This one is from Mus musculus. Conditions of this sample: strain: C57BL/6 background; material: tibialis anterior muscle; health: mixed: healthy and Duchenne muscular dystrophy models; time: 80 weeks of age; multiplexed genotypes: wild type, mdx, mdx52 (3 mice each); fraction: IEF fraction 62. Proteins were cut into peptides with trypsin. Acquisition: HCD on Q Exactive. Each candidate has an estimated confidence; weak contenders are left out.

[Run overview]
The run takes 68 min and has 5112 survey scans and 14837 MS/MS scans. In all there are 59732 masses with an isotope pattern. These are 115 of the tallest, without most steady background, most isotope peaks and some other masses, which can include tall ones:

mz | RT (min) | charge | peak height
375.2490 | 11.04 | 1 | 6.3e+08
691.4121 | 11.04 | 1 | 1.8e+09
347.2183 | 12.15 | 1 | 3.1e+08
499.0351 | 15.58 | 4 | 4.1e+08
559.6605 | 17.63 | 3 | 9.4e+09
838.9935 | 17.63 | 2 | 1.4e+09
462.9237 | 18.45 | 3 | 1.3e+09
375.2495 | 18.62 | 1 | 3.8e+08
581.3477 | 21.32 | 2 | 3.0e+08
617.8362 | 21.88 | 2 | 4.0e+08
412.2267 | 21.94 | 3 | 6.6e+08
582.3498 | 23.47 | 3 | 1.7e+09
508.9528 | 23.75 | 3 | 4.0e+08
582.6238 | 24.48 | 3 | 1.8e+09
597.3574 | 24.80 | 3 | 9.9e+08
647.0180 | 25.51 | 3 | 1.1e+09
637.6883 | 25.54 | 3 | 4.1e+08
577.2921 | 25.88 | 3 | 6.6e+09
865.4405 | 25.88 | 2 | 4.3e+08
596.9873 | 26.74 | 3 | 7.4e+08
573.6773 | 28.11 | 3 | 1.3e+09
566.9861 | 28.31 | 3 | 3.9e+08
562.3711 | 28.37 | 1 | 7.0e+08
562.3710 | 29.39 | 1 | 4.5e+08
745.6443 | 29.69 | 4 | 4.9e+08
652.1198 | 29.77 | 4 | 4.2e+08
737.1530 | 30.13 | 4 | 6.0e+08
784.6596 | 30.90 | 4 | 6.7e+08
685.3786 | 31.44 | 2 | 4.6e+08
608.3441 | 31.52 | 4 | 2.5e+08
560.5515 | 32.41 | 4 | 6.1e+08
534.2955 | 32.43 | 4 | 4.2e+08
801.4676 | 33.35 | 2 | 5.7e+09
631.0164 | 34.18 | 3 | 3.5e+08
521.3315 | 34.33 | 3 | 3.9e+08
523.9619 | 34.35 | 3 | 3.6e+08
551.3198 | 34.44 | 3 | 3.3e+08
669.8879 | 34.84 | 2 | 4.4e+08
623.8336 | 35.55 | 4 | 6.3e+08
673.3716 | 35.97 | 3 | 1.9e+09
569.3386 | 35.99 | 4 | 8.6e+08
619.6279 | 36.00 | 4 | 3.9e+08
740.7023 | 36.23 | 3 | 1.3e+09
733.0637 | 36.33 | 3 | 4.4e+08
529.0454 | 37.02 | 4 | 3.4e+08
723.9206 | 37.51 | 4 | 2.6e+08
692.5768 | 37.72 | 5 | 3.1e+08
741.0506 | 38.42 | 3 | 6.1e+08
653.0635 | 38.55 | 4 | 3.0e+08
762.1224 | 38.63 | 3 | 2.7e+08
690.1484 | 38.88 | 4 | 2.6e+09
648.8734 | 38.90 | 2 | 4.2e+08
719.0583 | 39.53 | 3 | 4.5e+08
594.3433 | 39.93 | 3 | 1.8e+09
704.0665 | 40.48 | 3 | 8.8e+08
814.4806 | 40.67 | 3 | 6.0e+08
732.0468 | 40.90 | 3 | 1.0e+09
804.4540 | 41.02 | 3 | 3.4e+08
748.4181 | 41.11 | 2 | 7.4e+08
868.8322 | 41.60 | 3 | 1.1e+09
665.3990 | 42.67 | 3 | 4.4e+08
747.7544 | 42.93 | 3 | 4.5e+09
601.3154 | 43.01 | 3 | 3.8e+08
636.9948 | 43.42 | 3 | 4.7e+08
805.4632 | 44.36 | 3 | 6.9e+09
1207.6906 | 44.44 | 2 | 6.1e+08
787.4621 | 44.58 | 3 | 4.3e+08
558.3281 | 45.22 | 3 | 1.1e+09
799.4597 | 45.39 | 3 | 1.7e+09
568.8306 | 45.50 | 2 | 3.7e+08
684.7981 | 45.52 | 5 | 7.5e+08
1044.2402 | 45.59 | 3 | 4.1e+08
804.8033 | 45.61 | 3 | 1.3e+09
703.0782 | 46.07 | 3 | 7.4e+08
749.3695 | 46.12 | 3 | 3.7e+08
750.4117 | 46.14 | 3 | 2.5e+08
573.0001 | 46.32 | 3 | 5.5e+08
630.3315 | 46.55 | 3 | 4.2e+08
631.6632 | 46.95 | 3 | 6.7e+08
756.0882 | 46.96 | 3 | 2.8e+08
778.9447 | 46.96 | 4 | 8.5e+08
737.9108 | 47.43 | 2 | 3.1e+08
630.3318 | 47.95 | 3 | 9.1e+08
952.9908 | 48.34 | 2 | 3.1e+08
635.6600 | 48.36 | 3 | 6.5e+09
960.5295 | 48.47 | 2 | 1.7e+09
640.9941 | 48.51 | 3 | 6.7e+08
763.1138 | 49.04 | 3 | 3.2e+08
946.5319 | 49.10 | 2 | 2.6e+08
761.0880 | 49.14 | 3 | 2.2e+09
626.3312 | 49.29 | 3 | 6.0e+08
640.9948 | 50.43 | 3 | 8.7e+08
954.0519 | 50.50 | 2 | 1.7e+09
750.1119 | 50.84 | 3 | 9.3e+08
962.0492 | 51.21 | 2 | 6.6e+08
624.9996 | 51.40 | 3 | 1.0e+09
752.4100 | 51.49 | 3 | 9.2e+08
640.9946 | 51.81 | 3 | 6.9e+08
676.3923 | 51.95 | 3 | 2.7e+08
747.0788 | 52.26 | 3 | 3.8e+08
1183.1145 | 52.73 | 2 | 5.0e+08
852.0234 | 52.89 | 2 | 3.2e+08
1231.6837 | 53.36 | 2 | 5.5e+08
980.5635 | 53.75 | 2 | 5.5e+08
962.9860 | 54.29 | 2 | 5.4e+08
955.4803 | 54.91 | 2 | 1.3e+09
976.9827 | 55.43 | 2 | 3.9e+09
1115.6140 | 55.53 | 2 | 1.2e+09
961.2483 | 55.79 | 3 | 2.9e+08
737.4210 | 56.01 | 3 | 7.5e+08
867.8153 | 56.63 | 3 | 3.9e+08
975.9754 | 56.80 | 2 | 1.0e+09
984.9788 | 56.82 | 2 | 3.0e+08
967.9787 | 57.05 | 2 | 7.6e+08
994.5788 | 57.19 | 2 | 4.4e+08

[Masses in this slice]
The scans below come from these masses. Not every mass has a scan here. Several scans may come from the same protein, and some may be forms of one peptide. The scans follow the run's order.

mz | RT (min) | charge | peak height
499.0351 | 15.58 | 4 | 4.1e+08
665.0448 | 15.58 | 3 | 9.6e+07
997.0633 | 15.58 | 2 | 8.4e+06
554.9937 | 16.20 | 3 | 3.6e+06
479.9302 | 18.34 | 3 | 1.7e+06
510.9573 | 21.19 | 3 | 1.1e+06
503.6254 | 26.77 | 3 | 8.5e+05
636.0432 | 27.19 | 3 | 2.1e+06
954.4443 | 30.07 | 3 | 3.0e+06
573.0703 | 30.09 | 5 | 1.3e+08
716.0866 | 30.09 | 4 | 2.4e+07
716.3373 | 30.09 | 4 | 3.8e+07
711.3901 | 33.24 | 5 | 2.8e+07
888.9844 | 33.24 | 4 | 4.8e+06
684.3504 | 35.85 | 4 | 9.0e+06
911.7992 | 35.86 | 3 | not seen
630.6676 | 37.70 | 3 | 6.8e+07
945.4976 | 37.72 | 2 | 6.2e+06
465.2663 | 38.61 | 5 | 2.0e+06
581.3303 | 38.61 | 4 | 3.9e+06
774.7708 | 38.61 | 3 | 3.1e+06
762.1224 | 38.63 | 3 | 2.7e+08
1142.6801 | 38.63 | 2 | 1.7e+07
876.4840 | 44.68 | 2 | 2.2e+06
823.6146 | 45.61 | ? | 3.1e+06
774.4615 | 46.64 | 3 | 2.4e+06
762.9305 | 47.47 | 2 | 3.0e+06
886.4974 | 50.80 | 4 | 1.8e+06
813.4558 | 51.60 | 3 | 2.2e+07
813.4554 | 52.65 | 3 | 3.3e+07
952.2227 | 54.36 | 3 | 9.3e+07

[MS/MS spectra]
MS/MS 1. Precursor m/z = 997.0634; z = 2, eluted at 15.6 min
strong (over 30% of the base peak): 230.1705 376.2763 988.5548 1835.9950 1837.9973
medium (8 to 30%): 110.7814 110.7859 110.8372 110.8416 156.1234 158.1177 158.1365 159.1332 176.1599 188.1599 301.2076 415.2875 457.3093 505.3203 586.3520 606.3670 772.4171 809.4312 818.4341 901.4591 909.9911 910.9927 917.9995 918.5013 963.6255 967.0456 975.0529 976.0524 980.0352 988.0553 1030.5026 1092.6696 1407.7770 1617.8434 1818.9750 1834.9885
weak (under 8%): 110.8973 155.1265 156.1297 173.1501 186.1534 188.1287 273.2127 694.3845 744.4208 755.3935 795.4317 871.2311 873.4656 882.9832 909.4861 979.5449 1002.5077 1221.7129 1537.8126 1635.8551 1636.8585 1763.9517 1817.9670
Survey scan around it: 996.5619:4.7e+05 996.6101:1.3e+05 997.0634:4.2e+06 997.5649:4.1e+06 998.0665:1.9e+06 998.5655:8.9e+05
Match: [TMT6plex]-AREGEEEK[TMT6plex]TEK[TMT6plex]
Confidence: 99%
Protein: Ryanodine receptor 1 (Ryr1, E9PZQ0)
Peak assignments:
230.1705 → whole tag
988.5548 → precursor-NH3++
376.2763 → y1
988.0553 → precursor-H2O++
772.4171 → b5
901.4591 → b6
963.6255 → y4
1030.5026 → b7
457.3093 → b2
606.3670 → y3
809.4312 → b10++
505.3203 → y2
1092.6696 → y5
586.3520 → b3
301.2076 → b1
1407.7770 → y8
1617.8434 → b10
873.4656 → a6
1221.7129 → y6
1002.5077 → a7
755.3935 → b5-NH3
273.2127 → a1
744.4208 → a5
694.3845 → b8++

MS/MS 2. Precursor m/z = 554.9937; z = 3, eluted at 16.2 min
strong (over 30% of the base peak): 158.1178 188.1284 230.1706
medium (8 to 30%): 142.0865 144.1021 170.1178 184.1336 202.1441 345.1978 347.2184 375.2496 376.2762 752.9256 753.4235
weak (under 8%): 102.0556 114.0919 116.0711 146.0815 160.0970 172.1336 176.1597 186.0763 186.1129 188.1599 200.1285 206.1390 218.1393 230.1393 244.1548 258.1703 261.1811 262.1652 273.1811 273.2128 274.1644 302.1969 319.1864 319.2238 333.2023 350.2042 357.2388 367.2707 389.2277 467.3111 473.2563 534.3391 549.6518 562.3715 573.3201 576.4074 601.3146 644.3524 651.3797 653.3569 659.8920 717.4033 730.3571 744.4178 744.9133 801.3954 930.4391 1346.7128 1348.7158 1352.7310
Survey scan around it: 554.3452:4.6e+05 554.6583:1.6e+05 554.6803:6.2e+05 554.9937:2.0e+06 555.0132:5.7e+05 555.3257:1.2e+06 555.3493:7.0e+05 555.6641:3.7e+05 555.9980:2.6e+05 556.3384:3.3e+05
Match: [TMT6plex]-DQQEAEK[TMT6plex]K[TMT6plex]
Confidence: 90%
Protein: Cytoplasmic dynein 1 heavy chain 1 (Dync1h1, Q9JHU4)
Peak assignments:
230.1706 → whole tag
345.1978 → b1
376.2762 → y1
367.2707 → y2++
467.3111 → y4++
730.3571 → b4
473.2563 → b2
659.8920 → y7++
651.3797 → y7-NH3++
601.3146 → b3
930.4391 → b6
801.3954 → b5
102.0556 → imm E
573.3201 → a3
644.3524 → b7++

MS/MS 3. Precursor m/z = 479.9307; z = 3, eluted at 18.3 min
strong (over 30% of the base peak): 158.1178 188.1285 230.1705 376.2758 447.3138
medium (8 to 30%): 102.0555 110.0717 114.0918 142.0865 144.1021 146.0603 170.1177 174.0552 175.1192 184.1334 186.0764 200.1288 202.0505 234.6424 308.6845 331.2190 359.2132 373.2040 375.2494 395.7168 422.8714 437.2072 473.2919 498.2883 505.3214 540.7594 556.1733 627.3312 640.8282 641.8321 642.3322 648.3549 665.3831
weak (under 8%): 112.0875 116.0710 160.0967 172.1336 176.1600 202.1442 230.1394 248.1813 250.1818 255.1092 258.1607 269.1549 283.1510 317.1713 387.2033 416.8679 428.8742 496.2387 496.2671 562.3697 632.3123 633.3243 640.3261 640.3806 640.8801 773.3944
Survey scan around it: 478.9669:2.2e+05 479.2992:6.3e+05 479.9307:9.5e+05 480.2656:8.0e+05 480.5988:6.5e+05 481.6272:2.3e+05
Match: [TMT6plex]-EREEW[Dioxidation]AK[TMT6plex]
Confidence: 90%
Protein: Cytochrome b-c1 complex subunit 7 (Uqcrb, Q9D855)
Peak assignments:
230.1705 → whole tag
376.2758 → y1
447.3138 → y2
359.2132 → b1
102.0555 → imm E
627.3312 → b3-NH3
498.2883 → b2-NH3
648.3549 → y3-NH3
331.2190 → a1
665.3831 → y3
496.2387 → b5++
773.3944 → b4
258.1607 → b2++
112.0875 → imm R-NH3
387.2033 → b4++

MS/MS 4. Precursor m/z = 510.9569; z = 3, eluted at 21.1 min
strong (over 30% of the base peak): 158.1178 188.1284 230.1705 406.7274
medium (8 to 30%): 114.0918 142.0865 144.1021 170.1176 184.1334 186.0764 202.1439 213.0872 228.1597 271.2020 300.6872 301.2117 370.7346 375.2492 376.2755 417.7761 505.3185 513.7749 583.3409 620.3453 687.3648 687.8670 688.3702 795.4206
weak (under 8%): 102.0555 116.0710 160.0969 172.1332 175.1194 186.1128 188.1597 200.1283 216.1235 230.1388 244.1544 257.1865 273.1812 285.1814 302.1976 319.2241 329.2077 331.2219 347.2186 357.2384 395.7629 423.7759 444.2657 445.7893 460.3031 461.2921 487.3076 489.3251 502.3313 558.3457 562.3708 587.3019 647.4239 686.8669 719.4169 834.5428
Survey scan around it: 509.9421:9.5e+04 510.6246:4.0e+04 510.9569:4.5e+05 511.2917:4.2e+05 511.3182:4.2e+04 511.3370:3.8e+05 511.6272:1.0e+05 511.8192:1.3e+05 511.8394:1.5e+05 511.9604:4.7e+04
Match: [TMT6plex]-AE[Methyl]RPDVDEK[TMT6plex]
Confidence: 90%
Protein: Cytoplasmic dynein 1 heavy chain 1 (Dync1h1, Q9JHU4)
Peak assignments:
406.7274 → b5++
230.1705 → whole tag
505.3185 → y2
376.2755 → y1
583.3409 → b3-NH3
513.7749 → b7++
620.3453 → y3
795.4206 → b5-NH3
300.6872 → b3++
719.4169 → y4
244.1544 → y2-H2O++
444.2657 → b2
102.0555 → imm E
487.3076 → y2-H2O

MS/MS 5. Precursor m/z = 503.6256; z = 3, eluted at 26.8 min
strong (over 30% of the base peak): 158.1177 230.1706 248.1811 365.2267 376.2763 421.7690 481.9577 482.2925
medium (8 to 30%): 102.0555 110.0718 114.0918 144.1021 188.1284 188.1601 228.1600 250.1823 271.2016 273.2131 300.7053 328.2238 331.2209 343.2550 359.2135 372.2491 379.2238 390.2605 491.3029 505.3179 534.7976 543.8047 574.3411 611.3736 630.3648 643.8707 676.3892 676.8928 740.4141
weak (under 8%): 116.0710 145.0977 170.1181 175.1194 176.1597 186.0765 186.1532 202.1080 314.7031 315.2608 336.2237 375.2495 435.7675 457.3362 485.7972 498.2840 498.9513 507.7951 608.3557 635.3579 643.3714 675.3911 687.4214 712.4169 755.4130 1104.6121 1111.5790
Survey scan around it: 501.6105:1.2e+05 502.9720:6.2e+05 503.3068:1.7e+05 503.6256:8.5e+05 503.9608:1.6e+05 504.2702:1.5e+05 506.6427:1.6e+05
Match: [TMT6plex]-LREEIM[Oxidation]DK[TMT6plex] picked at isotope +1
Confidence: 99%
Protein: Periplakin (Ppl, Q9R269)
Peak assignments:
230.1706 → whole tag
482.2925 → precursor-CH4SO+++ isotope
481.9577 → precursor-CH4SO+++
376.2763 → y1
574.3411 → y3-CH4SO
740.4141 → b4-NH3
491.3029 → y2
379.2238 → b4++
611.3736 → b3-NH3
102.0555 → imm E
250.1823 → b2++
343.2550 → b1
314.7031 → b3++
687.4214 → y4-CH4SO
315.2608 → a1
435.7675 → b5++

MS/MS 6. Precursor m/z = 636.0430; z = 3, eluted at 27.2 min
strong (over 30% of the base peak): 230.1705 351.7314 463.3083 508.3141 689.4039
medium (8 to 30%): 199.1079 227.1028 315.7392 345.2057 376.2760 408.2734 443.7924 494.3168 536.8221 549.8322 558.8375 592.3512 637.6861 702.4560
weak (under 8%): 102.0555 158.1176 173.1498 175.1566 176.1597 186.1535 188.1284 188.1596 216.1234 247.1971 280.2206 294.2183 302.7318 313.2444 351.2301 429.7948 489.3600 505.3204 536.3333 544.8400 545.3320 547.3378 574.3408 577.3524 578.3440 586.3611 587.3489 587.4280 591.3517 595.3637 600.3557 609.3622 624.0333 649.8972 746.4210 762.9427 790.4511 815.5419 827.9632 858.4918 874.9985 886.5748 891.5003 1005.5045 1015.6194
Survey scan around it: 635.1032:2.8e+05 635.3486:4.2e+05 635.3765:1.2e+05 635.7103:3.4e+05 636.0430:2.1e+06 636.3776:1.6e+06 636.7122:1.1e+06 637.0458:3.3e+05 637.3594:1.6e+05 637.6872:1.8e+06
Match: [TMT6plex]-K[TMT6plex]DIAETTPESK[TMT6plex]
Confidence: 99%
Protein: Cardiac-enriched FHL2-interacting protein (CEFIP, D3Z1D3)
Peak assignments:
351.7314 → b2++
689.4039 → y4
230.1705 → whole tag
463.3083 → y2
508.3141 → b5++
443.7924 → b4++
376.2760 → y1
408.2734 → b3++
592.3512 → y3
549.8322 → b6-H2O++
558.8375 → b6++
345.2057 → y4++
702.4560 → b2
199.1079 → internal TP
227.1028 → internal PE
600.3557 → b7-H2O++
1015.6194 → b5
609.3622 → b7++
574.3408 → y3-H2O
294.2183 → b1++
891.5003 → y6
815.5419 → b3
790.4511 → y5
886.5748 → b4
587.4280 → b1
102.0555 → imm E

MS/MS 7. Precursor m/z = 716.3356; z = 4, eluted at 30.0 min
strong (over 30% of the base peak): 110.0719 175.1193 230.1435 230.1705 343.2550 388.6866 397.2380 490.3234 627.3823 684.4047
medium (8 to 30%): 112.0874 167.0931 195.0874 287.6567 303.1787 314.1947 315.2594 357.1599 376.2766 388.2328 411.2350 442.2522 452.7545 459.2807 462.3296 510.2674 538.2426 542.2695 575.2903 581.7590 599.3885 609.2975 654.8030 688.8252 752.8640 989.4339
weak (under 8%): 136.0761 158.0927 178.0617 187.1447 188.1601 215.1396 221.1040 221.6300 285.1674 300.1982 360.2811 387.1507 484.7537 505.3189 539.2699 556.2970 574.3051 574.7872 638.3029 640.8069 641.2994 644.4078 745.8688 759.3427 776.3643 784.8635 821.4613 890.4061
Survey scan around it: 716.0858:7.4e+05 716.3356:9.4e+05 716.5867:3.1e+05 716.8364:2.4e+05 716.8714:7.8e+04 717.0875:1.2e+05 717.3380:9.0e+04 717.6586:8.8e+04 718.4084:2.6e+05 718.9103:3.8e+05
Match: [TMT6plex]-LFHGHM[Oxidation]DEC[Carbamidomethyl]LTISPSDSDDQRR picked at isotope +1
Confidence: 99%
Protein: Ryanodine receptor 1 (Ryr1, E9PZQ0)
Peak assignments:
110.0719 → imm H
230.1705 → whole tag
490.3234 → b2
230.1435 → y3++
175.1193 → y1
388.6866 → y6++
343.2550 → b1
684.4047 → b4
627.3823 → b3
287.6567 → y4++
167.0931 → internal HG-CO
599.3885 → a3
459.2807 → y3
411.2350 → b5++
315.2594 → a1
462.3296 → a2
112.0874 → imm R-NH3
688.8252 → y12++
538.2426 → y9++
195.0874 → internal HG
581.7590 → y10++
542.2695 → b7++
442.2522 → y3-NH3
314.1947 → b3++
759.3427 → y6-NH3
187.1447 → internal LT-CO
574.3051 → y4
215.1396 → internal LT
776.3643 → y6
784.8635 → b11-H2O++
158.0927 → y1-NH3
821.4613 → b5
221.6300 → y3-NH3++
638.3029 → y11++
387.1507 → internal SPSD
285.1674 → internal QR
556.2970 → y4-H2O
484.7537 → b6++

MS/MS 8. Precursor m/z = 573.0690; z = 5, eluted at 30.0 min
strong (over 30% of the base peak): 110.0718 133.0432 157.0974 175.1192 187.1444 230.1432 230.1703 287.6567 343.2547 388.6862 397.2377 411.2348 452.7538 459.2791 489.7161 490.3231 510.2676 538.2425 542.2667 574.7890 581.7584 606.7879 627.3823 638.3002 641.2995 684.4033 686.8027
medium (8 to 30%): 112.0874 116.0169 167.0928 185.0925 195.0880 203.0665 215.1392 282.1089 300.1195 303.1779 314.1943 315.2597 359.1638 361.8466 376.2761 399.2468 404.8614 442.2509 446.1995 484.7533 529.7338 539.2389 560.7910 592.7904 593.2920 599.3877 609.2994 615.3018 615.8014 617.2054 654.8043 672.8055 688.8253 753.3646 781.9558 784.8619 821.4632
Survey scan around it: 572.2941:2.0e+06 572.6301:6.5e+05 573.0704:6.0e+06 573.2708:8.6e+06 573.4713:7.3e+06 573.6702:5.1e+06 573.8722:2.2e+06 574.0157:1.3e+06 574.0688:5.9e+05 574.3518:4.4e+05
Match: [TMT6plex]-LFHGHM[Oxidation]DEC[Carbamidomethyl]LTISPSDSDDQRR
Confidence: 99%
Protein: Ryanodine receptor 1 (Ryr1, E9PZQ0)
Peak assignments:
388.6862 → y6++
230.1432 → y3++
538.2425 → y9++
175.1192 → y1
581.7584 → y10++
542.2667 → b7++
110.0718 → imm H
606.7879 → b8++
187.1444 → internal LT-CO
490.3231 → b2
411.2348 → b5++
627.3823 → b3
230.1703 → whole tag
287.6567 → y4++
343.2547 → b1
684.4033 → b4
638.3002 → y11++
686.8027 → b9++
133.0432 → imm C(cam)
157.0974 → internal SP-CO
489.7161 → y8++
459.2791 → y3
484.7533 → b6++
185.0925 → internal SP
361.8466 → b7+++
442.2509 → y3-NH3
112.0874 → imm R-NH3
599.3877 → a3
688.8253 → y12++
315.2597 → a1
167.0928 → internal HG-CO
446.1995 → y7++
404.8614 → b8+++
215.1392 → internal LT
529.7338 → y9-NH3++
617.2054 → internal PSDSDD
821.4632 → b5
359.1638 → y9+++
300.1195 → internal PSD
203.0665 → internal SD
195.0880 → internal HG
784.8619 → b11-H2O++
282.1089 → internal PSD-H2O
314.1943 → b3++

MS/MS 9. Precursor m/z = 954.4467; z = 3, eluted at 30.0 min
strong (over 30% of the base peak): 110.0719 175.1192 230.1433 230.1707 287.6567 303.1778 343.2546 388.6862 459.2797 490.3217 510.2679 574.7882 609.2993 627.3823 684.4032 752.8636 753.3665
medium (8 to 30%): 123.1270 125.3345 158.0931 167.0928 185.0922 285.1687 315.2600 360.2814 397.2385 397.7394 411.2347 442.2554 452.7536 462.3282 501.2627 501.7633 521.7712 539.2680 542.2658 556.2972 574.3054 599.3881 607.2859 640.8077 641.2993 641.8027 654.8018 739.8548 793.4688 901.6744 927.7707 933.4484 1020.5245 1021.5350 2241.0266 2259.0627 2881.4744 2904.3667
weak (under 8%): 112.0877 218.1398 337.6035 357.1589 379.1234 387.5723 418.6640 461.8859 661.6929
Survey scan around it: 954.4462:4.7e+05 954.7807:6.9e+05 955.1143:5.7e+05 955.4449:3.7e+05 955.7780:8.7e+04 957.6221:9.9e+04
Same neutral mass as scan 8, in a different charge state and at about the same time. Shared peaks include scan 8's b4, b5++, b7++, y1, y3, y3++, y4++ and y6++.
Match: [TMT6plex]-LFHGHM[Oxidation]DEC[Carbamidomethyl]LTISPSDSDDQRR
Confidence: 90%
Protein: Ryanodine receptor 1 (Ryr1, E9PZQ0)
Peak assignments:
175.1192 → y1
230.1707 → whole tag
490.3217 → b2
343.2546 → b1
110.0719 → imm H
230.1433 → y3++
459.2797 → y3
388.6862 → y6++
287.6567 → y4++
684.4032 → b4
627.3823 → b3
315.2600 → a1
599.3881 → a3
462.3282 → a2
542.2658 → b7++
442.2554 → y3-NH3
285.1687 → internal QR
574.3054 → y4
933.4484 → b14-H2O++
556.2972 → y4-H2O
411.2347 → b5++
158.0931 → y1-NH3
185.0922 → internal SP
112.0877 → imm R-NH3

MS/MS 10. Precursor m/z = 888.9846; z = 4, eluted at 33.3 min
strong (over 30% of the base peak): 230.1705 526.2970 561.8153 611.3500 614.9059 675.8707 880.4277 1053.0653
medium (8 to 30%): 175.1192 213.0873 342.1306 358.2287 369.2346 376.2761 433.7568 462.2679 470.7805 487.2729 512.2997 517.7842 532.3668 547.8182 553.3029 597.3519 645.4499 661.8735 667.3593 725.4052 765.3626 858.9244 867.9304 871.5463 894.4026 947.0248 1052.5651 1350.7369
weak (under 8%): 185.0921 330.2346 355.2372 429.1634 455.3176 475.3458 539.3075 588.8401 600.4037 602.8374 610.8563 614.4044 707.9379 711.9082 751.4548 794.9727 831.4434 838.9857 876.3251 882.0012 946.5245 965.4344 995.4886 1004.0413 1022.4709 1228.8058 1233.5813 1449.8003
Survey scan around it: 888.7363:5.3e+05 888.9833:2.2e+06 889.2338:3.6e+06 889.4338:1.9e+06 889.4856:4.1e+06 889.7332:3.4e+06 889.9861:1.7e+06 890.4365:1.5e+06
Match: [TMT6plex]-RTLHEGQAVEVPDESSSSADK[TMT6plex]PELGVK[TMT6plex]
Confidence: 99%
Protein: Cardiomyopathy-associated protein 5 (Cmya5, Q70KF4)
Peak assignments:
675.8707 → b10++
561.8153 → b8++
614.9059 → y7++
526.2970 → b7++
230.1705 → whole tag
611.3500 → b9++
1053.0653 → y16++ isotope
376.2761 → y1
871.5463 → y6
1052.5651 → y16++
532.3668 → y3
433.7568 → b5++
725.4052 → b11++
645.4499 → y4
213.0873 → internal PD
462.2679 → b6++
369.2346 → b4++
517.7842 → b7-NH3++
947.0248 → y14++ isotope
1350.7369 → b10
667.3593 → b10-NH3++
553.3029 → b8-NH3++
342.1306 → internal PDE
882.0012 → y13++
946.5245 → y14++
429.1634 → internal PDES
1228.8058 → y7
475.3458 → y2
794.9727 → y11++
185.0921 → internal PD-CO
1004.0413 → y15++
831.4434 → b13++
1449.8003 → b11
455.3176 → internal K[TMT6plex]P
602.8374 → b9-NH3++
751.4548 → y10++
707.9379 → y9++
600.4037 → b3

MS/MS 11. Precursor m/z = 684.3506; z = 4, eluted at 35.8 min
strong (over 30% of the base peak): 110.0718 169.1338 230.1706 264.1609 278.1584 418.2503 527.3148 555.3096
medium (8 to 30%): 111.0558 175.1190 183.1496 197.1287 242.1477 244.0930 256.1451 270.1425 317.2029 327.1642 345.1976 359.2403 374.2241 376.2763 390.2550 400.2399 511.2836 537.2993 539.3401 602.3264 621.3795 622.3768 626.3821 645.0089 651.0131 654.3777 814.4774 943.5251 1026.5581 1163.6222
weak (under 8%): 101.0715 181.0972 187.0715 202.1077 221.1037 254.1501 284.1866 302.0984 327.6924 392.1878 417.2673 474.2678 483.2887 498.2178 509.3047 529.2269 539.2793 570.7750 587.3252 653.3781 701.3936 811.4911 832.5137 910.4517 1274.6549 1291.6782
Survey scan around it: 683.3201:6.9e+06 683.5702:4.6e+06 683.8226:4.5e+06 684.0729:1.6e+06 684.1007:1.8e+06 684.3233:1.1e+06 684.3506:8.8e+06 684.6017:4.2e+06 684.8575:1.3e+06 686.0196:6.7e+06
Match: [TMT6plex]-STHVPVGEDQVQHM[Oxidation]ELVQDLAR picked at isotope +1
Confidence: 45%
Close rivals: [TMT6plex]-STHVPVGEDQVQ[Deamidated]HM[Oxidation]ELVQDLAR (30%); [TMT6plex]-STHVPVGEDQ[Deamidated]VQHM[Oxidation]ELVQDLAR (20%)
Protein: Tryptophan--tRNA ligase, mitochondrial (Wars2, Q9CYK1)
Peak assignments (top candidate):
555.3096 → b3
110.0718 → imm H
169.1338 → internal VP-CO
418.2503 → b2
230.1706 → whole tag
527.3148 → a3
278.1584 → b3++
359.2403 → y3
654.3777 → b4
1026.5581 → y9-CH4SO
317.2029 → b1
400.2399 → b2-H2O
175.1190 → y1
626.3821 → a4
197.1287 → internal VP
943.5251 → y8
1163.6222 → y10-CH4SO
244.0930 → internal DQ
602.3264 → y5
537.2993 → b3-H2O
390.2550 → a2
814.4774 → y7
701.3936 → y6
101.0715 → imm Q
474.2678 → y4
254.1501 → internal PVG
498.2178 → internal PVGED
1291.6782 → y11-CH4SO
327.6924 → b4++
302.0984 → internal GED
187.0715 → internal GE

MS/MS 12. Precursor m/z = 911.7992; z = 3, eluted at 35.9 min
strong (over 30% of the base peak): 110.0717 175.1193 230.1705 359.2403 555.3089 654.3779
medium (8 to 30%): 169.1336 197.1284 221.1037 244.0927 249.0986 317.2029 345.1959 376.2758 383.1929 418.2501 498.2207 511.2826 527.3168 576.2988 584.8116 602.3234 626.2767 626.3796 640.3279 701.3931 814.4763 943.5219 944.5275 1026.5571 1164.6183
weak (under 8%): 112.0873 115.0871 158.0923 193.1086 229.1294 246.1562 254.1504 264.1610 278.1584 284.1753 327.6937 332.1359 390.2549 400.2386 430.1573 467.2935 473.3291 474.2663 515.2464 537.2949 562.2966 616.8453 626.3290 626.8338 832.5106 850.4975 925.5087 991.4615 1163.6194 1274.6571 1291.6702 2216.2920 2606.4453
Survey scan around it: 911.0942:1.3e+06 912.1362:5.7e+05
Match: [TMT6plex]-STHVPVGEDQVQHM[Oxidation]ELVQDLAR
Confidence: 99%
Protein: Tryptophan--tRNA ligase, mitochondrial (Wars2, Q9CYK1)
Peak assignments:
654.3779 → b4
555.3089 → b3
359.2403 → y3
110.0717 → imm H
230.1705 → whole tag
175.1193 → y1
1026.5571 → y9-CH4SO
527.3168 → a3
169.1336 → internal VP-CO
498.2207 → internal PVGED
626.3796 → a4
418.2501 → b2
944.5275 → y8 isotope
943.5219 → y8
814.4763 → y7
317.2029 → b1
701.3931 → y6
640.3279 → b10++
602.3234 → y5
626.2767 → internal PVGEDQ
576.2988 → b9++
383.1929 → internal PVGE
197.1284 → internal VP
244.0927 → internal DQ
246.1562 → y2
1163.6194 → y10-CH4SO
254.1504 → internal PVG
229.1294 → y2-NH3
278.1584 → b3++
390.2549 → a2
112.0873 → imm R-NH3
430.1573 → internal GEDQ
537.2949 → b3-H2O
327.6937 → b4++
400.2386 → b2-H2O
850.4975 → b6
158.0923 → y1-NH3
474.2663 → y4
925.5087 → y8-H2O
1291.6702 → y11-CH4SO

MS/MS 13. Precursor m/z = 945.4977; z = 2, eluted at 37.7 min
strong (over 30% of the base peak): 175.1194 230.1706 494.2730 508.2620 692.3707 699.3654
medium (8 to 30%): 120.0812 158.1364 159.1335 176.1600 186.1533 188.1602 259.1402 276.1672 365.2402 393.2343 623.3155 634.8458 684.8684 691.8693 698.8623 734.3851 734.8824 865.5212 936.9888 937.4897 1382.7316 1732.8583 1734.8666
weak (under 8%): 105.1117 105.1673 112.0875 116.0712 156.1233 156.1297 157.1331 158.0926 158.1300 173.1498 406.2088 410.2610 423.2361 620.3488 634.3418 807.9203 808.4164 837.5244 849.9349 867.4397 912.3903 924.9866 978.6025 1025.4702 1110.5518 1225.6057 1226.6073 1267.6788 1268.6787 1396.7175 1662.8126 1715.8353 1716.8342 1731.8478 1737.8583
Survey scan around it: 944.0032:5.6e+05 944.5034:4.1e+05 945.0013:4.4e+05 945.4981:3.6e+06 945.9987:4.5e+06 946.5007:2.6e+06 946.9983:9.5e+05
Match: [TMT6plex]-YDK[TMT6plex]IC[Carbamidomethyl]EEAFTR
Confidence: 99%
Protein: 2-oxoglutarate dehydrogenase complex component E1 (Ogdh, Q60597)
Peak assignments:
230.1706 → whole tag
508.2620 → b2
494.2730 → y4
175.1194 → y1
692.3707 → y9++ isotope
699.3654 → b7++ isotope
691.8693 → y9++
698.8623 → b7++
623.3155 → y5
734.8824 → b8++ isotope
259.1402 → y2-NH3
937.4897 → precursor-NH3++ isotope
393.2343 → b1
734.3851 → b8++
120.0812 → imm F
1382.7316 → y9
634.8458 → b6++ isotope
365.2402 → a1
865.5212 → b3
276.1672 → y2
936.9888 → precursor-NH3++
912.3903 → y7
158.0926 → y1-NH3
808.4164 → b9++ isotope
634.3418 → b6++
112.0875 → imm R-NH3
1025.4702 → y8
837.5244 → a3
1268.6787 → b6 isotope
1267.6788 → b6
423.2361 → y3
807.9203 → b9++
1396.7175 → b7
406.2088 → y3-NH3
978.6025 → b4
849.9349 → b10-NH3++

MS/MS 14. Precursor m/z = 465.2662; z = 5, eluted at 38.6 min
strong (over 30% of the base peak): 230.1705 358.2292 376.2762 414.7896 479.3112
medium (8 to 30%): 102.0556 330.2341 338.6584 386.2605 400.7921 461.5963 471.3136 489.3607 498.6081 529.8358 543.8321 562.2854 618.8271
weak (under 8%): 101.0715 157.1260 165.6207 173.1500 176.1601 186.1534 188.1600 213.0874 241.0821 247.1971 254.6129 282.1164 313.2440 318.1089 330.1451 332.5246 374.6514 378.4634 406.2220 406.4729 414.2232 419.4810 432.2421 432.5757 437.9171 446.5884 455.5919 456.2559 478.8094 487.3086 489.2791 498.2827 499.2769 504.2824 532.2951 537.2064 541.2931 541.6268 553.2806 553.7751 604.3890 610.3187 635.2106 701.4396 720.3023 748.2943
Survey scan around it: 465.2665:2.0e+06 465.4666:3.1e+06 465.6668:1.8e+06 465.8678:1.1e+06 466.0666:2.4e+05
Match: unknown

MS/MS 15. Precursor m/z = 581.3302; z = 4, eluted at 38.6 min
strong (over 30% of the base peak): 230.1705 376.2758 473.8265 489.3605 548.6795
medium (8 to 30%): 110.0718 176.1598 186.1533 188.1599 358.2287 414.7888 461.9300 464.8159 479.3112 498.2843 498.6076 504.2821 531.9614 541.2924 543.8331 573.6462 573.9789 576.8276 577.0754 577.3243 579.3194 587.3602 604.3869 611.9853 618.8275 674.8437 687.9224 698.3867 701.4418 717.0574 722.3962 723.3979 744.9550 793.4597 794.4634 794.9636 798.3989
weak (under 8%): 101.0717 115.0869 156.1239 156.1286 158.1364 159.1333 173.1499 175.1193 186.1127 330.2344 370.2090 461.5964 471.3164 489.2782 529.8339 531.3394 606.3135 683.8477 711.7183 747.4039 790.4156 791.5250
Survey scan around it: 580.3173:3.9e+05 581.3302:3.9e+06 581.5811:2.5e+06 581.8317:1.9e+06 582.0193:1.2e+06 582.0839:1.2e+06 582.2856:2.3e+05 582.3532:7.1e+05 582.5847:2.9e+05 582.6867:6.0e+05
Match: not identified

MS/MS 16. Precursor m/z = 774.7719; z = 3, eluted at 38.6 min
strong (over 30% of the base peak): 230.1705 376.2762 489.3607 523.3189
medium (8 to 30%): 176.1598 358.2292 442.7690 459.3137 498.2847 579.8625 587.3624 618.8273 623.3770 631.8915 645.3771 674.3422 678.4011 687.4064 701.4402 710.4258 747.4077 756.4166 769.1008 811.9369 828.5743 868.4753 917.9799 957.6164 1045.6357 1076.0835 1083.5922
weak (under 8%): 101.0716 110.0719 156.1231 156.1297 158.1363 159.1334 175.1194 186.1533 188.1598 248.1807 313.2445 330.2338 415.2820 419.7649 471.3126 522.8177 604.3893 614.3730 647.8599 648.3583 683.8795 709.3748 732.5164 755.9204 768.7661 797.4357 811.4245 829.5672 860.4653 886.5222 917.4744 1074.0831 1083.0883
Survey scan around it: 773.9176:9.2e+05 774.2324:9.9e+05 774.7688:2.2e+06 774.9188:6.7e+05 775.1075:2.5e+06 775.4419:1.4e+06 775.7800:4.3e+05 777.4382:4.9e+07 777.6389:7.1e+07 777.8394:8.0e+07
Match: [TMT6plex]-QLK[TMT6plex]EELGAQQPDLK[TMT6plex] with a calcium ion in place of two protons (+37.947 Da) (unlocalised)
Confidence: 90%
Protein: Sepiapterin reductase (Spr, Q64105)
Peak assignments:
230.1705 → whole tag
376.2762 → y1
489.3607 → y2
701.4402 → y4
498.2847 → b4++
358.2292 → b1
769.1008 → precursor-NH3+++
747.4077 → b9++
587.3624 → y3-NH3
917.9799 → y12-NH3++
828.5743 → b3
101.0716 → imm Q
768.7661 → precursor-H2O+++
604.3893 → y3
917.4744 → b12++
330.2338 → a1
471.3126 → b2
648.3583 → b7++ isotope
647.8599 → b7++

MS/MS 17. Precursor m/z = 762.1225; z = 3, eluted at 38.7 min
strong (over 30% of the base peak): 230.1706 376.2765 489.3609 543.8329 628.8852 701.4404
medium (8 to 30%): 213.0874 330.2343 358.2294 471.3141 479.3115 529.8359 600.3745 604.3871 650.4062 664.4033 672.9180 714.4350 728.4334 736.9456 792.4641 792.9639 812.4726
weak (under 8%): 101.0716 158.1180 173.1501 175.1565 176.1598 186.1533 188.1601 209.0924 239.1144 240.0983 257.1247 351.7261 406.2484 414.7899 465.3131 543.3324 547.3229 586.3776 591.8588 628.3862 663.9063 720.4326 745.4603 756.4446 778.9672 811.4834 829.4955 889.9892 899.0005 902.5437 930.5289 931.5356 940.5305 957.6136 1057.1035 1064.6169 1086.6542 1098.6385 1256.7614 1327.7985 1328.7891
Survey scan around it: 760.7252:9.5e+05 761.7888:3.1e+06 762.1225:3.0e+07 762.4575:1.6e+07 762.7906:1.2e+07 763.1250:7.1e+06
Compared with scan 16, this peptide measures about 37.95 Da lighter. Shared peaks include scan 16's b1, b2, y1, y2, y3 and y4. Shifted by that mass, divided by the ion's charge: scan 16's b4++ to 479.3115, b7++ to 628.8852, b9++ to 728.4334.
Match: [TMT6plex]-QLK[TMT6plex]EELGAQQPDLK[TMT6plex]
Confidence: 99%
Protein: Sepiapterin reductase (Spr, Q64105)
Peak assignments:
489.3609 → y2
701.4404 → y4
230.1706 → whole tag
543.8329 → b5++
376.2765 → y1
628.8852 → b7++
728.4334 → b9++
664.4033 → b8++
358.2294 → b1
479.3115 → b4++
600.3745 → b6++
604.3871 → y3
792.9639 → b10++ isotope
330.2343 → a1
812.4726 → y5-NH3
792.4641 → b10++
471.3141 → b2
213.0874 → internal PD
1086.6542 → b5
414.7899 → b3++
586.3776 → y3-H2O
756.4446 → precursor-NH3+++
1256.7614 → b7
811.4834 → y5-H2O
406.2484 → y5-H2O++
101.0716 → imm Q
940.5305 → y6-NH3
1327.7985 → b8
957.6136 → b4
257.1247 → internal QQ
829.4955 → y5
889.9892 → b12-NH3++
591.8588 → b6-NH3++

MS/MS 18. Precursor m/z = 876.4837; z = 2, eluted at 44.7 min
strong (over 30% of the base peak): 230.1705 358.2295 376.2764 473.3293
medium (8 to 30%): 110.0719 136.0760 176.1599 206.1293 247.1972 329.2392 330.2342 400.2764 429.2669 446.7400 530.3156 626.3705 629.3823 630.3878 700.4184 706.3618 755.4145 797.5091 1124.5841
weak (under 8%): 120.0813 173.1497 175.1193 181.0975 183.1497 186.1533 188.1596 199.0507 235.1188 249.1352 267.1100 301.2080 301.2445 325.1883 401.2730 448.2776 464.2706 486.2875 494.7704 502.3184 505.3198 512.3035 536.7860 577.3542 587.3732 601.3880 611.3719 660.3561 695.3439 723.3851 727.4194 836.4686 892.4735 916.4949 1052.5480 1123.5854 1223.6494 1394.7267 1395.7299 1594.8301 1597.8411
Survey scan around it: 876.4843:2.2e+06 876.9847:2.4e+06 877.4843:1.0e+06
Match: [TMT6plex]-QATVASELW[Dioxidation]EK[TMT6plex]
Confidence: 90%
Protein: Dystrophin-related protein 2 (Drp2, Q05AA6)
Peak assignments:
230.1705 → whole tag
358.2295 → b1
376.2764 → y1
530.3156 → b3
706.3618 → y3-NH3
429.2669 → b2
330.2342 → a1
629.3823 → b4
700.4184 → b5
505.3198 → y2
1052.5480 → y6
916.4949 → b7
512.3035 → b3-H2O
1395.7299 → y10 isotope
1123.5854 → y7
502.3184 → a3
1394.7267 → y10
836.4686 → y4
401.2730 → a2
611.3719 → b4-H2O
723.3851 → y3
601.3880 → a4

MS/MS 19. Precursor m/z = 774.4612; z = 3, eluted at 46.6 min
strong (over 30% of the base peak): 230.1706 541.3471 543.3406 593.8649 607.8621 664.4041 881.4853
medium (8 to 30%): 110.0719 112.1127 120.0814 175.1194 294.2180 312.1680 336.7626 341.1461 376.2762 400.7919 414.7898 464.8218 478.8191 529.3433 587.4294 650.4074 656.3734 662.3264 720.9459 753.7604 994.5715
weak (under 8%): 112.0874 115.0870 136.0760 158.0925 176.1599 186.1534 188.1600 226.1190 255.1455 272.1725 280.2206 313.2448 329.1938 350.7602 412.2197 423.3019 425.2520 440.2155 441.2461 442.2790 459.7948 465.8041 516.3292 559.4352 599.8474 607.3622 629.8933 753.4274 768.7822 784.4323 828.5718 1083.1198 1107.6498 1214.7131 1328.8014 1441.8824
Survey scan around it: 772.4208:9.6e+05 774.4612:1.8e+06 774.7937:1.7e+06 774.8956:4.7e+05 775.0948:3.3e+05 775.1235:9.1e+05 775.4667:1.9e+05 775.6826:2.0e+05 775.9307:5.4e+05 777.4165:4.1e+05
Match: [TMT6plex]-K[TMT6plex]LQQEELLPQDVLGPR
Confidence: 99%
Protein: La ribonucleoprotein 4B (Larp4b, A0ABJ3HP94)
Peak assignments:
607.8621 → b6++
230.1706 → whole tag
881.4853 → y8
541.3471 → y5
543.3406 → b5++
664.4041 → b7++
341.1461 → internal PQD
414.7898 → b3++
478.8191 → b4++
994.5715 → y9
175.1194 → y1
720.9459 → b8++
294.2180 → b1++
587.4294 → b1
312.1680 → y3-NH3
656.3734 → y6
350.7602 → b2++
226.1190 → internal PQ
329.1938 → y3
255.1455 → y2-NH3
1107.6498 → y10
441.2461 → y8++
440.2155 → internal PQDV
784.4323 → y7
442.2790 → y4
1214.7131 → b6
768.7822 → precursor-NH3+++
828.5718 → b3
559.4352 → a1
158.0925 → y1-NH3
112.0874 → imm R-NH3
272.1725 → y2
425.2520 → y4-NH3

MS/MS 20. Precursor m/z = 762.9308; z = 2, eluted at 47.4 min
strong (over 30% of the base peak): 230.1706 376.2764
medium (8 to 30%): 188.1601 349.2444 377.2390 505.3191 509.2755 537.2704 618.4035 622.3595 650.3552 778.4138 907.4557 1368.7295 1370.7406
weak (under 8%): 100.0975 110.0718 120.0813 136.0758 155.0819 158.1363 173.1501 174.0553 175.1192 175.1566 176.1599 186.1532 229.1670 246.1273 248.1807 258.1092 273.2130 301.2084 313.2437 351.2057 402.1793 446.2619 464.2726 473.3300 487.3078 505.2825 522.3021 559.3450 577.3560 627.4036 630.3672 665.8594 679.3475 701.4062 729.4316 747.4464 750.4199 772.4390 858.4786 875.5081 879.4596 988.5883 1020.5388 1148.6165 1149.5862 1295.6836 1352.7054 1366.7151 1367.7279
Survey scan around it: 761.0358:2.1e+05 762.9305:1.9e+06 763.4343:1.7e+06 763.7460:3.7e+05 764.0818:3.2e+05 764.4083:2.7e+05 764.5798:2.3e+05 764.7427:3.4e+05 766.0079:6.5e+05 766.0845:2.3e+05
Match: [TMT6plex]-FC[Carbamidomethyl]IQEIEK[TMT6plex]
Confidence: 99%
Protein: RRP12-like protein (Rrp12, Q6P5B0)
Peak assignments:
230.1706 → whole tag
376.2764 → y1
537.2704 → b2
377.2390 → b1
907.4557 → b5
505.3191 → y2
509.2755 → a2
778.4138 → b4
349.2444 → a1
618.4035 → y3
650.3552 → b3
622.3595 → a3
747.4464 → y4
1020.5388 → b6
875.5081 → y5
1149.5862 → b7
120.0813 → imm F
988.5883 → y6
879.4596 → a5
858.4786 → y5-NH3
487.3078 → y2-H2O
1148.6165 → y7
729.4316 → y4-H2O
750.4199 → a4
402.1793 → internal C[Carbamidomethyl]IQ
258.1092 → internal QE

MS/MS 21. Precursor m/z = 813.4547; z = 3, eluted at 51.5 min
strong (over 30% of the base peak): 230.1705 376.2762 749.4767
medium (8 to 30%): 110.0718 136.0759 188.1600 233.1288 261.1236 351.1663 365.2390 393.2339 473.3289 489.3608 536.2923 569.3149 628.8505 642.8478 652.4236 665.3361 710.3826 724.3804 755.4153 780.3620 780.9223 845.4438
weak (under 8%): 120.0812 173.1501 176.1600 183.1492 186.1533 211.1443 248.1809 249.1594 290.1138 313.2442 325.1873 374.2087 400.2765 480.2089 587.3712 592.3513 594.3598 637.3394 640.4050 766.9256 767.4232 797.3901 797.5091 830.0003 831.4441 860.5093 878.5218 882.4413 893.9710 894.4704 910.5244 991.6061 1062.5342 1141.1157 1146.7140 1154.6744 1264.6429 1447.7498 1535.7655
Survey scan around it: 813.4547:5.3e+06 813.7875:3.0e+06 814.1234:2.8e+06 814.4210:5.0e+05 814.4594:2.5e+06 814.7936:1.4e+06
Match: [TMT6plex]-YE[Methyl]EDK[TMT6plex]FYLEPYLK[TMT6plex]
Confidence: 90%
Protein: Cytochrome b-c1 complex subunit 7 (Uqcrb, Q9D855)
Peak assignments:
230.1705 → whole tag
749.4767 → y4
376.2762 → y1
780.3620 → b4
489.3608 → y2
724.3804 → b7++
642.8478 → b6++
393.2339 → b1
845.4438 → b9++
136.0759 → imm Y
569.3149 → b5++
365.2390 → a1
780.9223 → b8++
233.1288 → internal PY-CO
652.4236 → y3
665.3361 → b3
536.2923 → b2
261.1236 → internal PY
860.5093 → y5-H2O
830.0003 → y9++
878.5218 → y5
991.6061 → y6
894.4704 → b10++ isotope
120.0812 → imm F
637.3394 → a3
1154.6744 → y7
374.2087 → internal PYL
1447.7498 → b7
893.9710 → b10++

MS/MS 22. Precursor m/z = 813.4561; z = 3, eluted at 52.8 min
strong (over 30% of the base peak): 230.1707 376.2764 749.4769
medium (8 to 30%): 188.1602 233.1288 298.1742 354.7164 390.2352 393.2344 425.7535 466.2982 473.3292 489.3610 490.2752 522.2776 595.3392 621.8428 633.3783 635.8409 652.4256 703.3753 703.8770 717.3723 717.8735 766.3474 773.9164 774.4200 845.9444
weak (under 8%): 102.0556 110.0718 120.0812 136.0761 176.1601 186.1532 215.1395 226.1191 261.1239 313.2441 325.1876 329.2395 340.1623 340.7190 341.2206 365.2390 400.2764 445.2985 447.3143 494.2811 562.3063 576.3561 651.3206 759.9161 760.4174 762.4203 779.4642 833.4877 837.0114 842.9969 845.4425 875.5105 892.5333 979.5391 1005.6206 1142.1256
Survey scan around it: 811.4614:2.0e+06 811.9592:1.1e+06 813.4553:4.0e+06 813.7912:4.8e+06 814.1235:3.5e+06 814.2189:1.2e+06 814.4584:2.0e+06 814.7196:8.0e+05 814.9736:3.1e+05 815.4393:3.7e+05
Same precursor as scan 21. A modification may sit on another residue here, which would move the fragments between the two sites. The peaks in common include that scan's b1, b9++, y1, y2, y3 and y4.
Match: [TMT6plex]-YEEDK[TMT6plex]FYLE[Methyl]PYLK[TMT6plex]
Confidence: 90%
Protein: Cytochrome b-c1 complex subunit 7 (Uqcrb, Q9D855)
Peak assignments:
230.1707 → whole tag
749.4769 → y4
376.2764 → y1
766.3474 → b4
717.8735 → b7++ isotope
489.3610 → y2
717.3723 → b7++
635.8409 → b6++
774.4200 → b8++ isotope
652.4256 → y3
773.9164 → b8++
393.2344 → b1
522.2776 → b2
562.3063 → b5++
120.0812 → imm F
136.0761 → imm Y
365.2390 → a1
892.5333 → y5
1005.6206 → y6
837.0114 → y9++
651.3206 → b3
845.4425 → b9++
875.5105 → y5-NH3
494.2811 → a2
102.0556 → imm E

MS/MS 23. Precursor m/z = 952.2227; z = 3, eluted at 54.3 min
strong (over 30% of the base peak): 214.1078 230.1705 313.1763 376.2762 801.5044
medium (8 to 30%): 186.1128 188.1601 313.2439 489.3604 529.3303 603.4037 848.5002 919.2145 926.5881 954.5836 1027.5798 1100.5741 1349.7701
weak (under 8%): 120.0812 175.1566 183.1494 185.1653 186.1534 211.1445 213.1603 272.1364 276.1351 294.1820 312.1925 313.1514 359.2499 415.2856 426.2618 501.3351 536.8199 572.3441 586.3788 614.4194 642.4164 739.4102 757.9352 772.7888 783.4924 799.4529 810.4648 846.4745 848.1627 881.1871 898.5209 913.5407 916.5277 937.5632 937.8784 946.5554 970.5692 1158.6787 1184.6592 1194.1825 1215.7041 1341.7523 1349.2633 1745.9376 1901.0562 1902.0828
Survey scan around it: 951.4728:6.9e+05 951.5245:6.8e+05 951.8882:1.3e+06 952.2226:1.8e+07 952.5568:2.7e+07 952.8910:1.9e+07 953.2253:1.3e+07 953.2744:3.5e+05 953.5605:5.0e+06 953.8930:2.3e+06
Match: [TMT6plex]-LVINGK[Succinyl]PITIFQERDPTNIK[TMT6plex]
Confidence: 35%
Protein: Glyceraldehyde-3-phosphate dehydrogenase (Gapdh, P16858), if the peptide is right
Peak assignments:
230.1705 → whole tag
801.5044 → y5
376.2762 → y1
954.5836 → b6
489.3604 → y2
1027.5798 → b15++
603.4037 → y3
926.5881 → a6
536.8199 → y7++
916.5277 → y6
120.0812 → imm F
783.4924 → y5-H2O
294.1820 → internal PIT-H2O
1901.0562 → y14
359.2499 → y1-NH3
312.1925 → internal PIT
1184.6592 → y8-NH3
313.1514 → internal PTN
572.3441 → internal PITIF
937.5632 → b6-NH3
586.3788 → y3-NH3
898.5209 → y6-H2O

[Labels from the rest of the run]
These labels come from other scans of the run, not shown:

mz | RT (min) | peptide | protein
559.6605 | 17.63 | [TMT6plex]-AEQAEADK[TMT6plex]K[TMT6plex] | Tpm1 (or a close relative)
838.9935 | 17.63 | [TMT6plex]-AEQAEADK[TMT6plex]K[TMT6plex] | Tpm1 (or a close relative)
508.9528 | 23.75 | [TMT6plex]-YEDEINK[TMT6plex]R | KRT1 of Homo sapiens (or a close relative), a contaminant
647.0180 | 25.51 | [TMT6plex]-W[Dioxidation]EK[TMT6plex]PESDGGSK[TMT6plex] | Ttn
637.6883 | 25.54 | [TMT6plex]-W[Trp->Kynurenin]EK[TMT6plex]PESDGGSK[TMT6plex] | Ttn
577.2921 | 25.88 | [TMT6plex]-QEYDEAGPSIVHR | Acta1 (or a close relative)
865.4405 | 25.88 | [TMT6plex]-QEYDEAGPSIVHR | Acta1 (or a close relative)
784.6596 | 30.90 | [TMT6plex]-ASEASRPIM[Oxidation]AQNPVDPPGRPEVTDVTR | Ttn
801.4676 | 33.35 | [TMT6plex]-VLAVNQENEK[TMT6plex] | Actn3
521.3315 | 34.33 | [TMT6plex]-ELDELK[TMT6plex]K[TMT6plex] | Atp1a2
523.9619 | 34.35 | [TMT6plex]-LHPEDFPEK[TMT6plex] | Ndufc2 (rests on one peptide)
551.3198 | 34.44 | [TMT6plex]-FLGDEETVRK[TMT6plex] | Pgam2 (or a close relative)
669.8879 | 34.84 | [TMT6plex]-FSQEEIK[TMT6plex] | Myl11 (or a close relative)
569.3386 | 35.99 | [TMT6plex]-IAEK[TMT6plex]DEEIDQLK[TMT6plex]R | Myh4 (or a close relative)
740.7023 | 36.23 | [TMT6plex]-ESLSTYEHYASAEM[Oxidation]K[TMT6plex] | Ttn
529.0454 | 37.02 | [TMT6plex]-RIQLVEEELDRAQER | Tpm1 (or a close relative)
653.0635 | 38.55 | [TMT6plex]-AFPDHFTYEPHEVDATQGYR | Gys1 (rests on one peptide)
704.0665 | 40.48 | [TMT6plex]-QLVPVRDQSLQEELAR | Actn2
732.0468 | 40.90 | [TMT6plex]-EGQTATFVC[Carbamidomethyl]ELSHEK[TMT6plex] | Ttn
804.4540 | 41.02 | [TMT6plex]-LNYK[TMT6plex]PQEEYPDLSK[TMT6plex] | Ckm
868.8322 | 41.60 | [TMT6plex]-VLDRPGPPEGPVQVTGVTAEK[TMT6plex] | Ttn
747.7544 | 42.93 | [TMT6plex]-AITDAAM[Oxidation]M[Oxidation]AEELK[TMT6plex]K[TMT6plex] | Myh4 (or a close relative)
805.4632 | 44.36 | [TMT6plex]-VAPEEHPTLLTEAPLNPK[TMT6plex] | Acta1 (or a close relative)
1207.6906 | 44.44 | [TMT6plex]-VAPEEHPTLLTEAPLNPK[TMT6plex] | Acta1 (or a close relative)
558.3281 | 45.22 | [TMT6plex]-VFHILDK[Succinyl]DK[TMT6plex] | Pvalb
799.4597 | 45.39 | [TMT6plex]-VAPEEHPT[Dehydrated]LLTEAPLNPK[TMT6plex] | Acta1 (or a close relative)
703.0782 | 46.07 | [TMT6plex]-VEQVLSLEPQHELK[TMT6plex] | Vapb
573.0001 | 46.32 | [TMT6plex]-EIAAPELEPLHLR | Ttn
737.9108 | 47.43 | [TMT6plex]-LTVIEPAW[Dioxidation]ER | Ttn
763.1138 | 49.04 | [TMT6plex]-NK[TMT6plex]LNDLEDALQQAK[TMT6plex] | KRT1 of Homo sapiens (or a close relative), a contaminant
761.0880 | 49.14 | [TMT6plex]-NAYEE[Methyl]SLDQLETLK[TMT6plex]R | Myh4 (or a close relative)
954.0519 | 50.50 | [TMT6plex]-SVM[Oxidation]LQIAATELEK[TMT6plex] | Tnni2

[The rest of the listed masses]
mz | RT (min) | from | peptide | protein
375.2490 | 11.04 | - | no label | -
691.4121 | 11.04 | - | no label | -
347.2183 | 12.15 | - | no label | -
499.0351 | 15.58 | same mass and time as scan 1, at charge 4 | [TMT6plex]-AREGEEEK[TMT6plex]TEK[TMT6plex] | Ryr1
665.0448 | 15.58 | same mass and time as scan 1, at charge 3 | [TMT6plex]-AREGEEEK[TMT6plex]TEK[TMT6plex] | Ryr1
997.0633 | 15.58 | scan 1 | [TMT6plex]-AREGEEEK[TMT6plex]TEK[TMT6plex] | Ryr1
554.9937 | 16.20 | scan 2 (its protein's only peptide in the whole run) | [TMT6plex]-DQQEAEK[TMT6plex]K[TMT6plex] | Dync1h1 (rests on one peptide)
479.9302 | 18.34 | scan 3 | [TMT6plex]-EREEW[Dioxidation]AK[TMT6plex] | Uqcrb
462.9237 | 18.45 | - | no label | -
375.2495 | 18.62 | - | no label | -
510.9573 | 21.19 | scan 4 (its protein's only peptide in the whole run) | [TMT6plex]-AE[Methyl]RPDVDEK[TMT6plex] | Dync1h1 (rests on one peptide)
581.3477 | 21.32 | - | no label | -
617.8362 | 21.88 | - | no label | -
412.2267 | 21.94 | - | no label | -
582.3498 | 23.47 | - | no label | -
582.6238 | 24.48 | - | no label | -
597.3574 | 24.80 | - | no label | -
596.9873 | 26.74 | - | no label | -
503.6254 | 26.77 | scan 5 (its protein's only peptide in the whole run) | [TMT6plex]-LREEIM[Oxidation]DK[TMT6plex] picked at isotope +1 | Ppl (rests on one peptide)
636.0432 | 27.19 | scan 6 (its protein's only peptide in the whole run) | [TMT6plex]-K[TMT6plex]DIAETTPESK[TMT6plex] | CEFIP (rests on one peptide)
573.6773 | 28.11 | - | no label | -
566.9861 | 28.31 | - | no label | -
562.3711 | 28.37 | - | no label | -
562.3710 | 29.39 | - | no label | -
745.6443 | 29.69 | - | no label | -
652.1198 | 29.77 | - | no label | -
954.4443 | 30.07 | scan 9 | [TMT6plex]-LFHGHM[Oxidation]DEC[Carbamidomethyl]LTISPSDSDDQRR | Ryr1
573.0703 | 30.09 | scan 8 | [TMT6plex]-LFHGHM[Oxidation]DEC[Carbamidomethyl]LTISPSDSDDQRR | Ryr1
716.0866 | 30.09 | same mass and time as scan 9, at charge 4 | [TMT6plex]-LFHGHM[Oxidation]DEC[Carbamidomethyl]LTISPSDSDDQRR | Ryr1
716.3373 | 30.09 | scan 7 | [TMT6plex]-LFHGHM[Oxidation]DEC[Carbamidomethyl]LTISPSDSDDQRR picked at isotope +1 | Ryr1
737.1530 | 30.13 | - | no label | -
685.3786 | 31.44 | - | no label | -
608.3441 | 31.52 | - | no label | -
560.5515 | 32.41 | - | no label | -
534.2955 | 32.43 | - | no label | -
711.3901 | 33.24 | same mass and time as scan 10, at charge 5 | [TMT6plex]-RTLHEGQAVEVPDESSSSADK[TMT6plex]PELGVK[TMT6plex] | Cmya5
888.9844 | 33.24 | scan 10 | [TMT6plex]-RTLHEGQAVEVPDESSSSADK[TMT6plex]PELGVK[TMT6plex] | Cmya5
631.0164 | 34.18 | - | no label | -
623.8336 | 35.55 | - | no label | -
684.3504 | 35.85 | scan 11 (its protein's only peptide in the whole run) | [TMT6plex]-STHVPVGEDQVQHM[Oxidation]ELVQDLAR picked at isotope +1 (uncertain) | Wars2 (rests on one peptide)
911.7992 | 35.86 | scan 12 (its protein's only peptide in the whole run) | [TMT6plex]-STHVPVGEDQVQHM[Oxidation]ELVQDLAR | Wars2 (rests on one peptide)
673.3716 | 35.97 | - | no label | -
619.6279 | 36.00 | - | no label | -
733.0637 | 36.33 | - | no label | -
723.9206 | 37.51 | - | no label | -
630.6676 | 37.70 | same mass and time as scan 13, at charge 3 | [TMT6plex]-YDK[TMT6plex]IC[Carbamidomethyl]EEAFTR | Ogdh
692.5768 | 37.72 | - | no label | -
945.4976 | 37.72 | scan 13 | [TMT6plex]-YDK[TMT6plex]IC[Carbamidomethyl]EEAFTR | Ogdh
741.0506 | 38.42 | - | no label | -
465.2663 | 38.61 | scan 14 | no label | -
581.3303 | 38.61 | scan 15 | no label | -
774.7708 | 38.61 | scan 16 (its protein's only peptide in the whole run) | [TMT6plex]-QLK[TMT6plex]EELGAQQPDLK[TMT6plex] + a calcium ion in place of two protons (+37.947 Da) (site open) | Spr (rests on one peptide)
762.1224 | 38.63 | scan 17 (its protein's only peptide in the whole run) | [TMT6plex]-QLK[TMT6plex]EELGAQQPDLK[TMT6plex] | Spr (rests on one peptide)
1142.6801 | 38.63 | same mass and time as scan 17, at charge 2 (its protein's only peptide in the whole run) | [TMT6plex]-QLK[TMT6plex]EELGAQQPDLK[TMT6plex] | Spr (rests on one peptide)
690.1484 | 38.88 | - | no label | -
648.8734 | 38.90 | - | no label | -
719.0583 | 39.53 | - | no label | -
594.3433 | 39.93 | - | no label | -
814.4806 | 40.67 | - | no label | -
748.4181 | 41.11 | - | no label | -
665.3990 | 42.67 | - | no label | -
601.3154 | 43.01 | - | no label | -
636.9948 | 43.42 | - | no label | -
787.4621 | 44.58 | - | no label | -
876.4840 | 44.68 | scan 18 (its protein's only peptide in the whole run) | [TMT6plex]-QATVASELW[Dioxidation]EK[TMT6plex] | Drp2 (rests on one peptide)
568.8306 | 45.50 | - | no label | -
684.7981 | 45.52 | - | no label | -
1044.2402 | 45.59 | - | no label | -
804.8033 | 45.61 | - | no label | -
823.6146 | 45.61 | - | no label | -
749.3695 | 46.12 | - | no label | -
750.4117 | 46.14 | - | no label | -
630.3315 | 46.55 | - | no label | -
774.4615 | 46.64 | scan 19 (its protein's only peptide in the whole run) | [TMT6plex]-K[TMT6plex]LQQEELLPQDVLGPR | Larp4b (rests on one peptide)
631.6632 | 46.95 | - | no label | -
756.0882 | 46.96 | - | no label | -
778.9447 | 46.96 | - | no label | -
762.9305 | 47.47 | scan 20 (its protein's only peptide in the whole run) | [TMT6plex]-FC[Carbamidomethyl]IQEIEK[TMT6plex] | Rrp12 (rests on one peptide)
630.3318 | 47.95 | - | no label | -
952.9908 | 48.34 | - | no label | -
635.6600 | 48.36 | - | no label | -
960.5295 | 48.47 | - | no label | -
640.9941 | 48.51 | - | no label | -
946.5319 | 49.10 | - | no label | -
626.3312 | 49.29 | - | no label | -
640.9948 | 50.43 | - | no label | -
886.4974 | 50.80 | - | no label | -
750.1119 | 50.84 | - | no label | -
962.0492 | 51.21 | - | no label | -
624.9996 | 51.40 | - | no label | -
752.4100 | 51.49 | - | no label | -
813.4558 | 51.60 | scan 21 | [TMT6plex]-YE[Methyl]EDK[TMT6plex]FYLEPYLK[TMT6plex] | Uqcrb
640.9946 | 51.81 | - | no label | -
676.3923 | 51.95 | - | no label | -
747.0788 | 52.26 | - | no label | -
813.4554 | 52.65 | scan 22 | [TMT6plex]-YEEDK[TMT6plex]FYLE[Methyl]PYLK[TMT6plex] | Uqcrb
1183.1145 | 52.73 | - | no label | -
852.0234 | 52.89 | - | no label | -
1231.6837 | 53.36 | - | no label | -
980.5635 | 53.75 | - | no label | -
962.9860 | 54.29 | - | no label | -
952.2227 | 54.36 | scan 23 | [TMT6plex]-LVINGK[Succinyl]PITIFQERDPTNIK[TMT6plex] (only a guess) | Gapdh, if the peptide is right
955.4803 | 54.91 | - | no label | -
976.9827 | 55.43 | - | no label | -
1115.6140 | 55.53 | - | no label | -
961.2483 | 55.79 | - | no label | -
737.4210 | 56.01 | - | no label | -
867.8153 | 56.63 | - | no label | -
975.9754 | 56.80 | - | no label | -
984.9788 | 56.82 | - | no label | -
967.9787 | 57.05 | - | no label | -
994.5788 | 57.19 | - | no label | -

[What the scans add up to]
- Scans 1, 7, 8 and 9: 2 peptides of Ryanodine receptor 1 (Ryr1, E9PZQ0). These scans cover residues 223-244 and 2827-2837 of its 5035 residues.
- Scans 2 and 4: 2 peptides of Cytoplasmic dynein 1 heavy chain 1 (Dync1h1, Q9JHU4). These scans cover residues 3244-3251 and 3717-3725 of its 4644 residues.
- Scans 3, 21 and 22: 2 peptides of Cytochrome b-c1 complex subunit 7 (Uqcrb, Q9D855). These scans cover residues 84-96 and 104-110 of its 111 residues.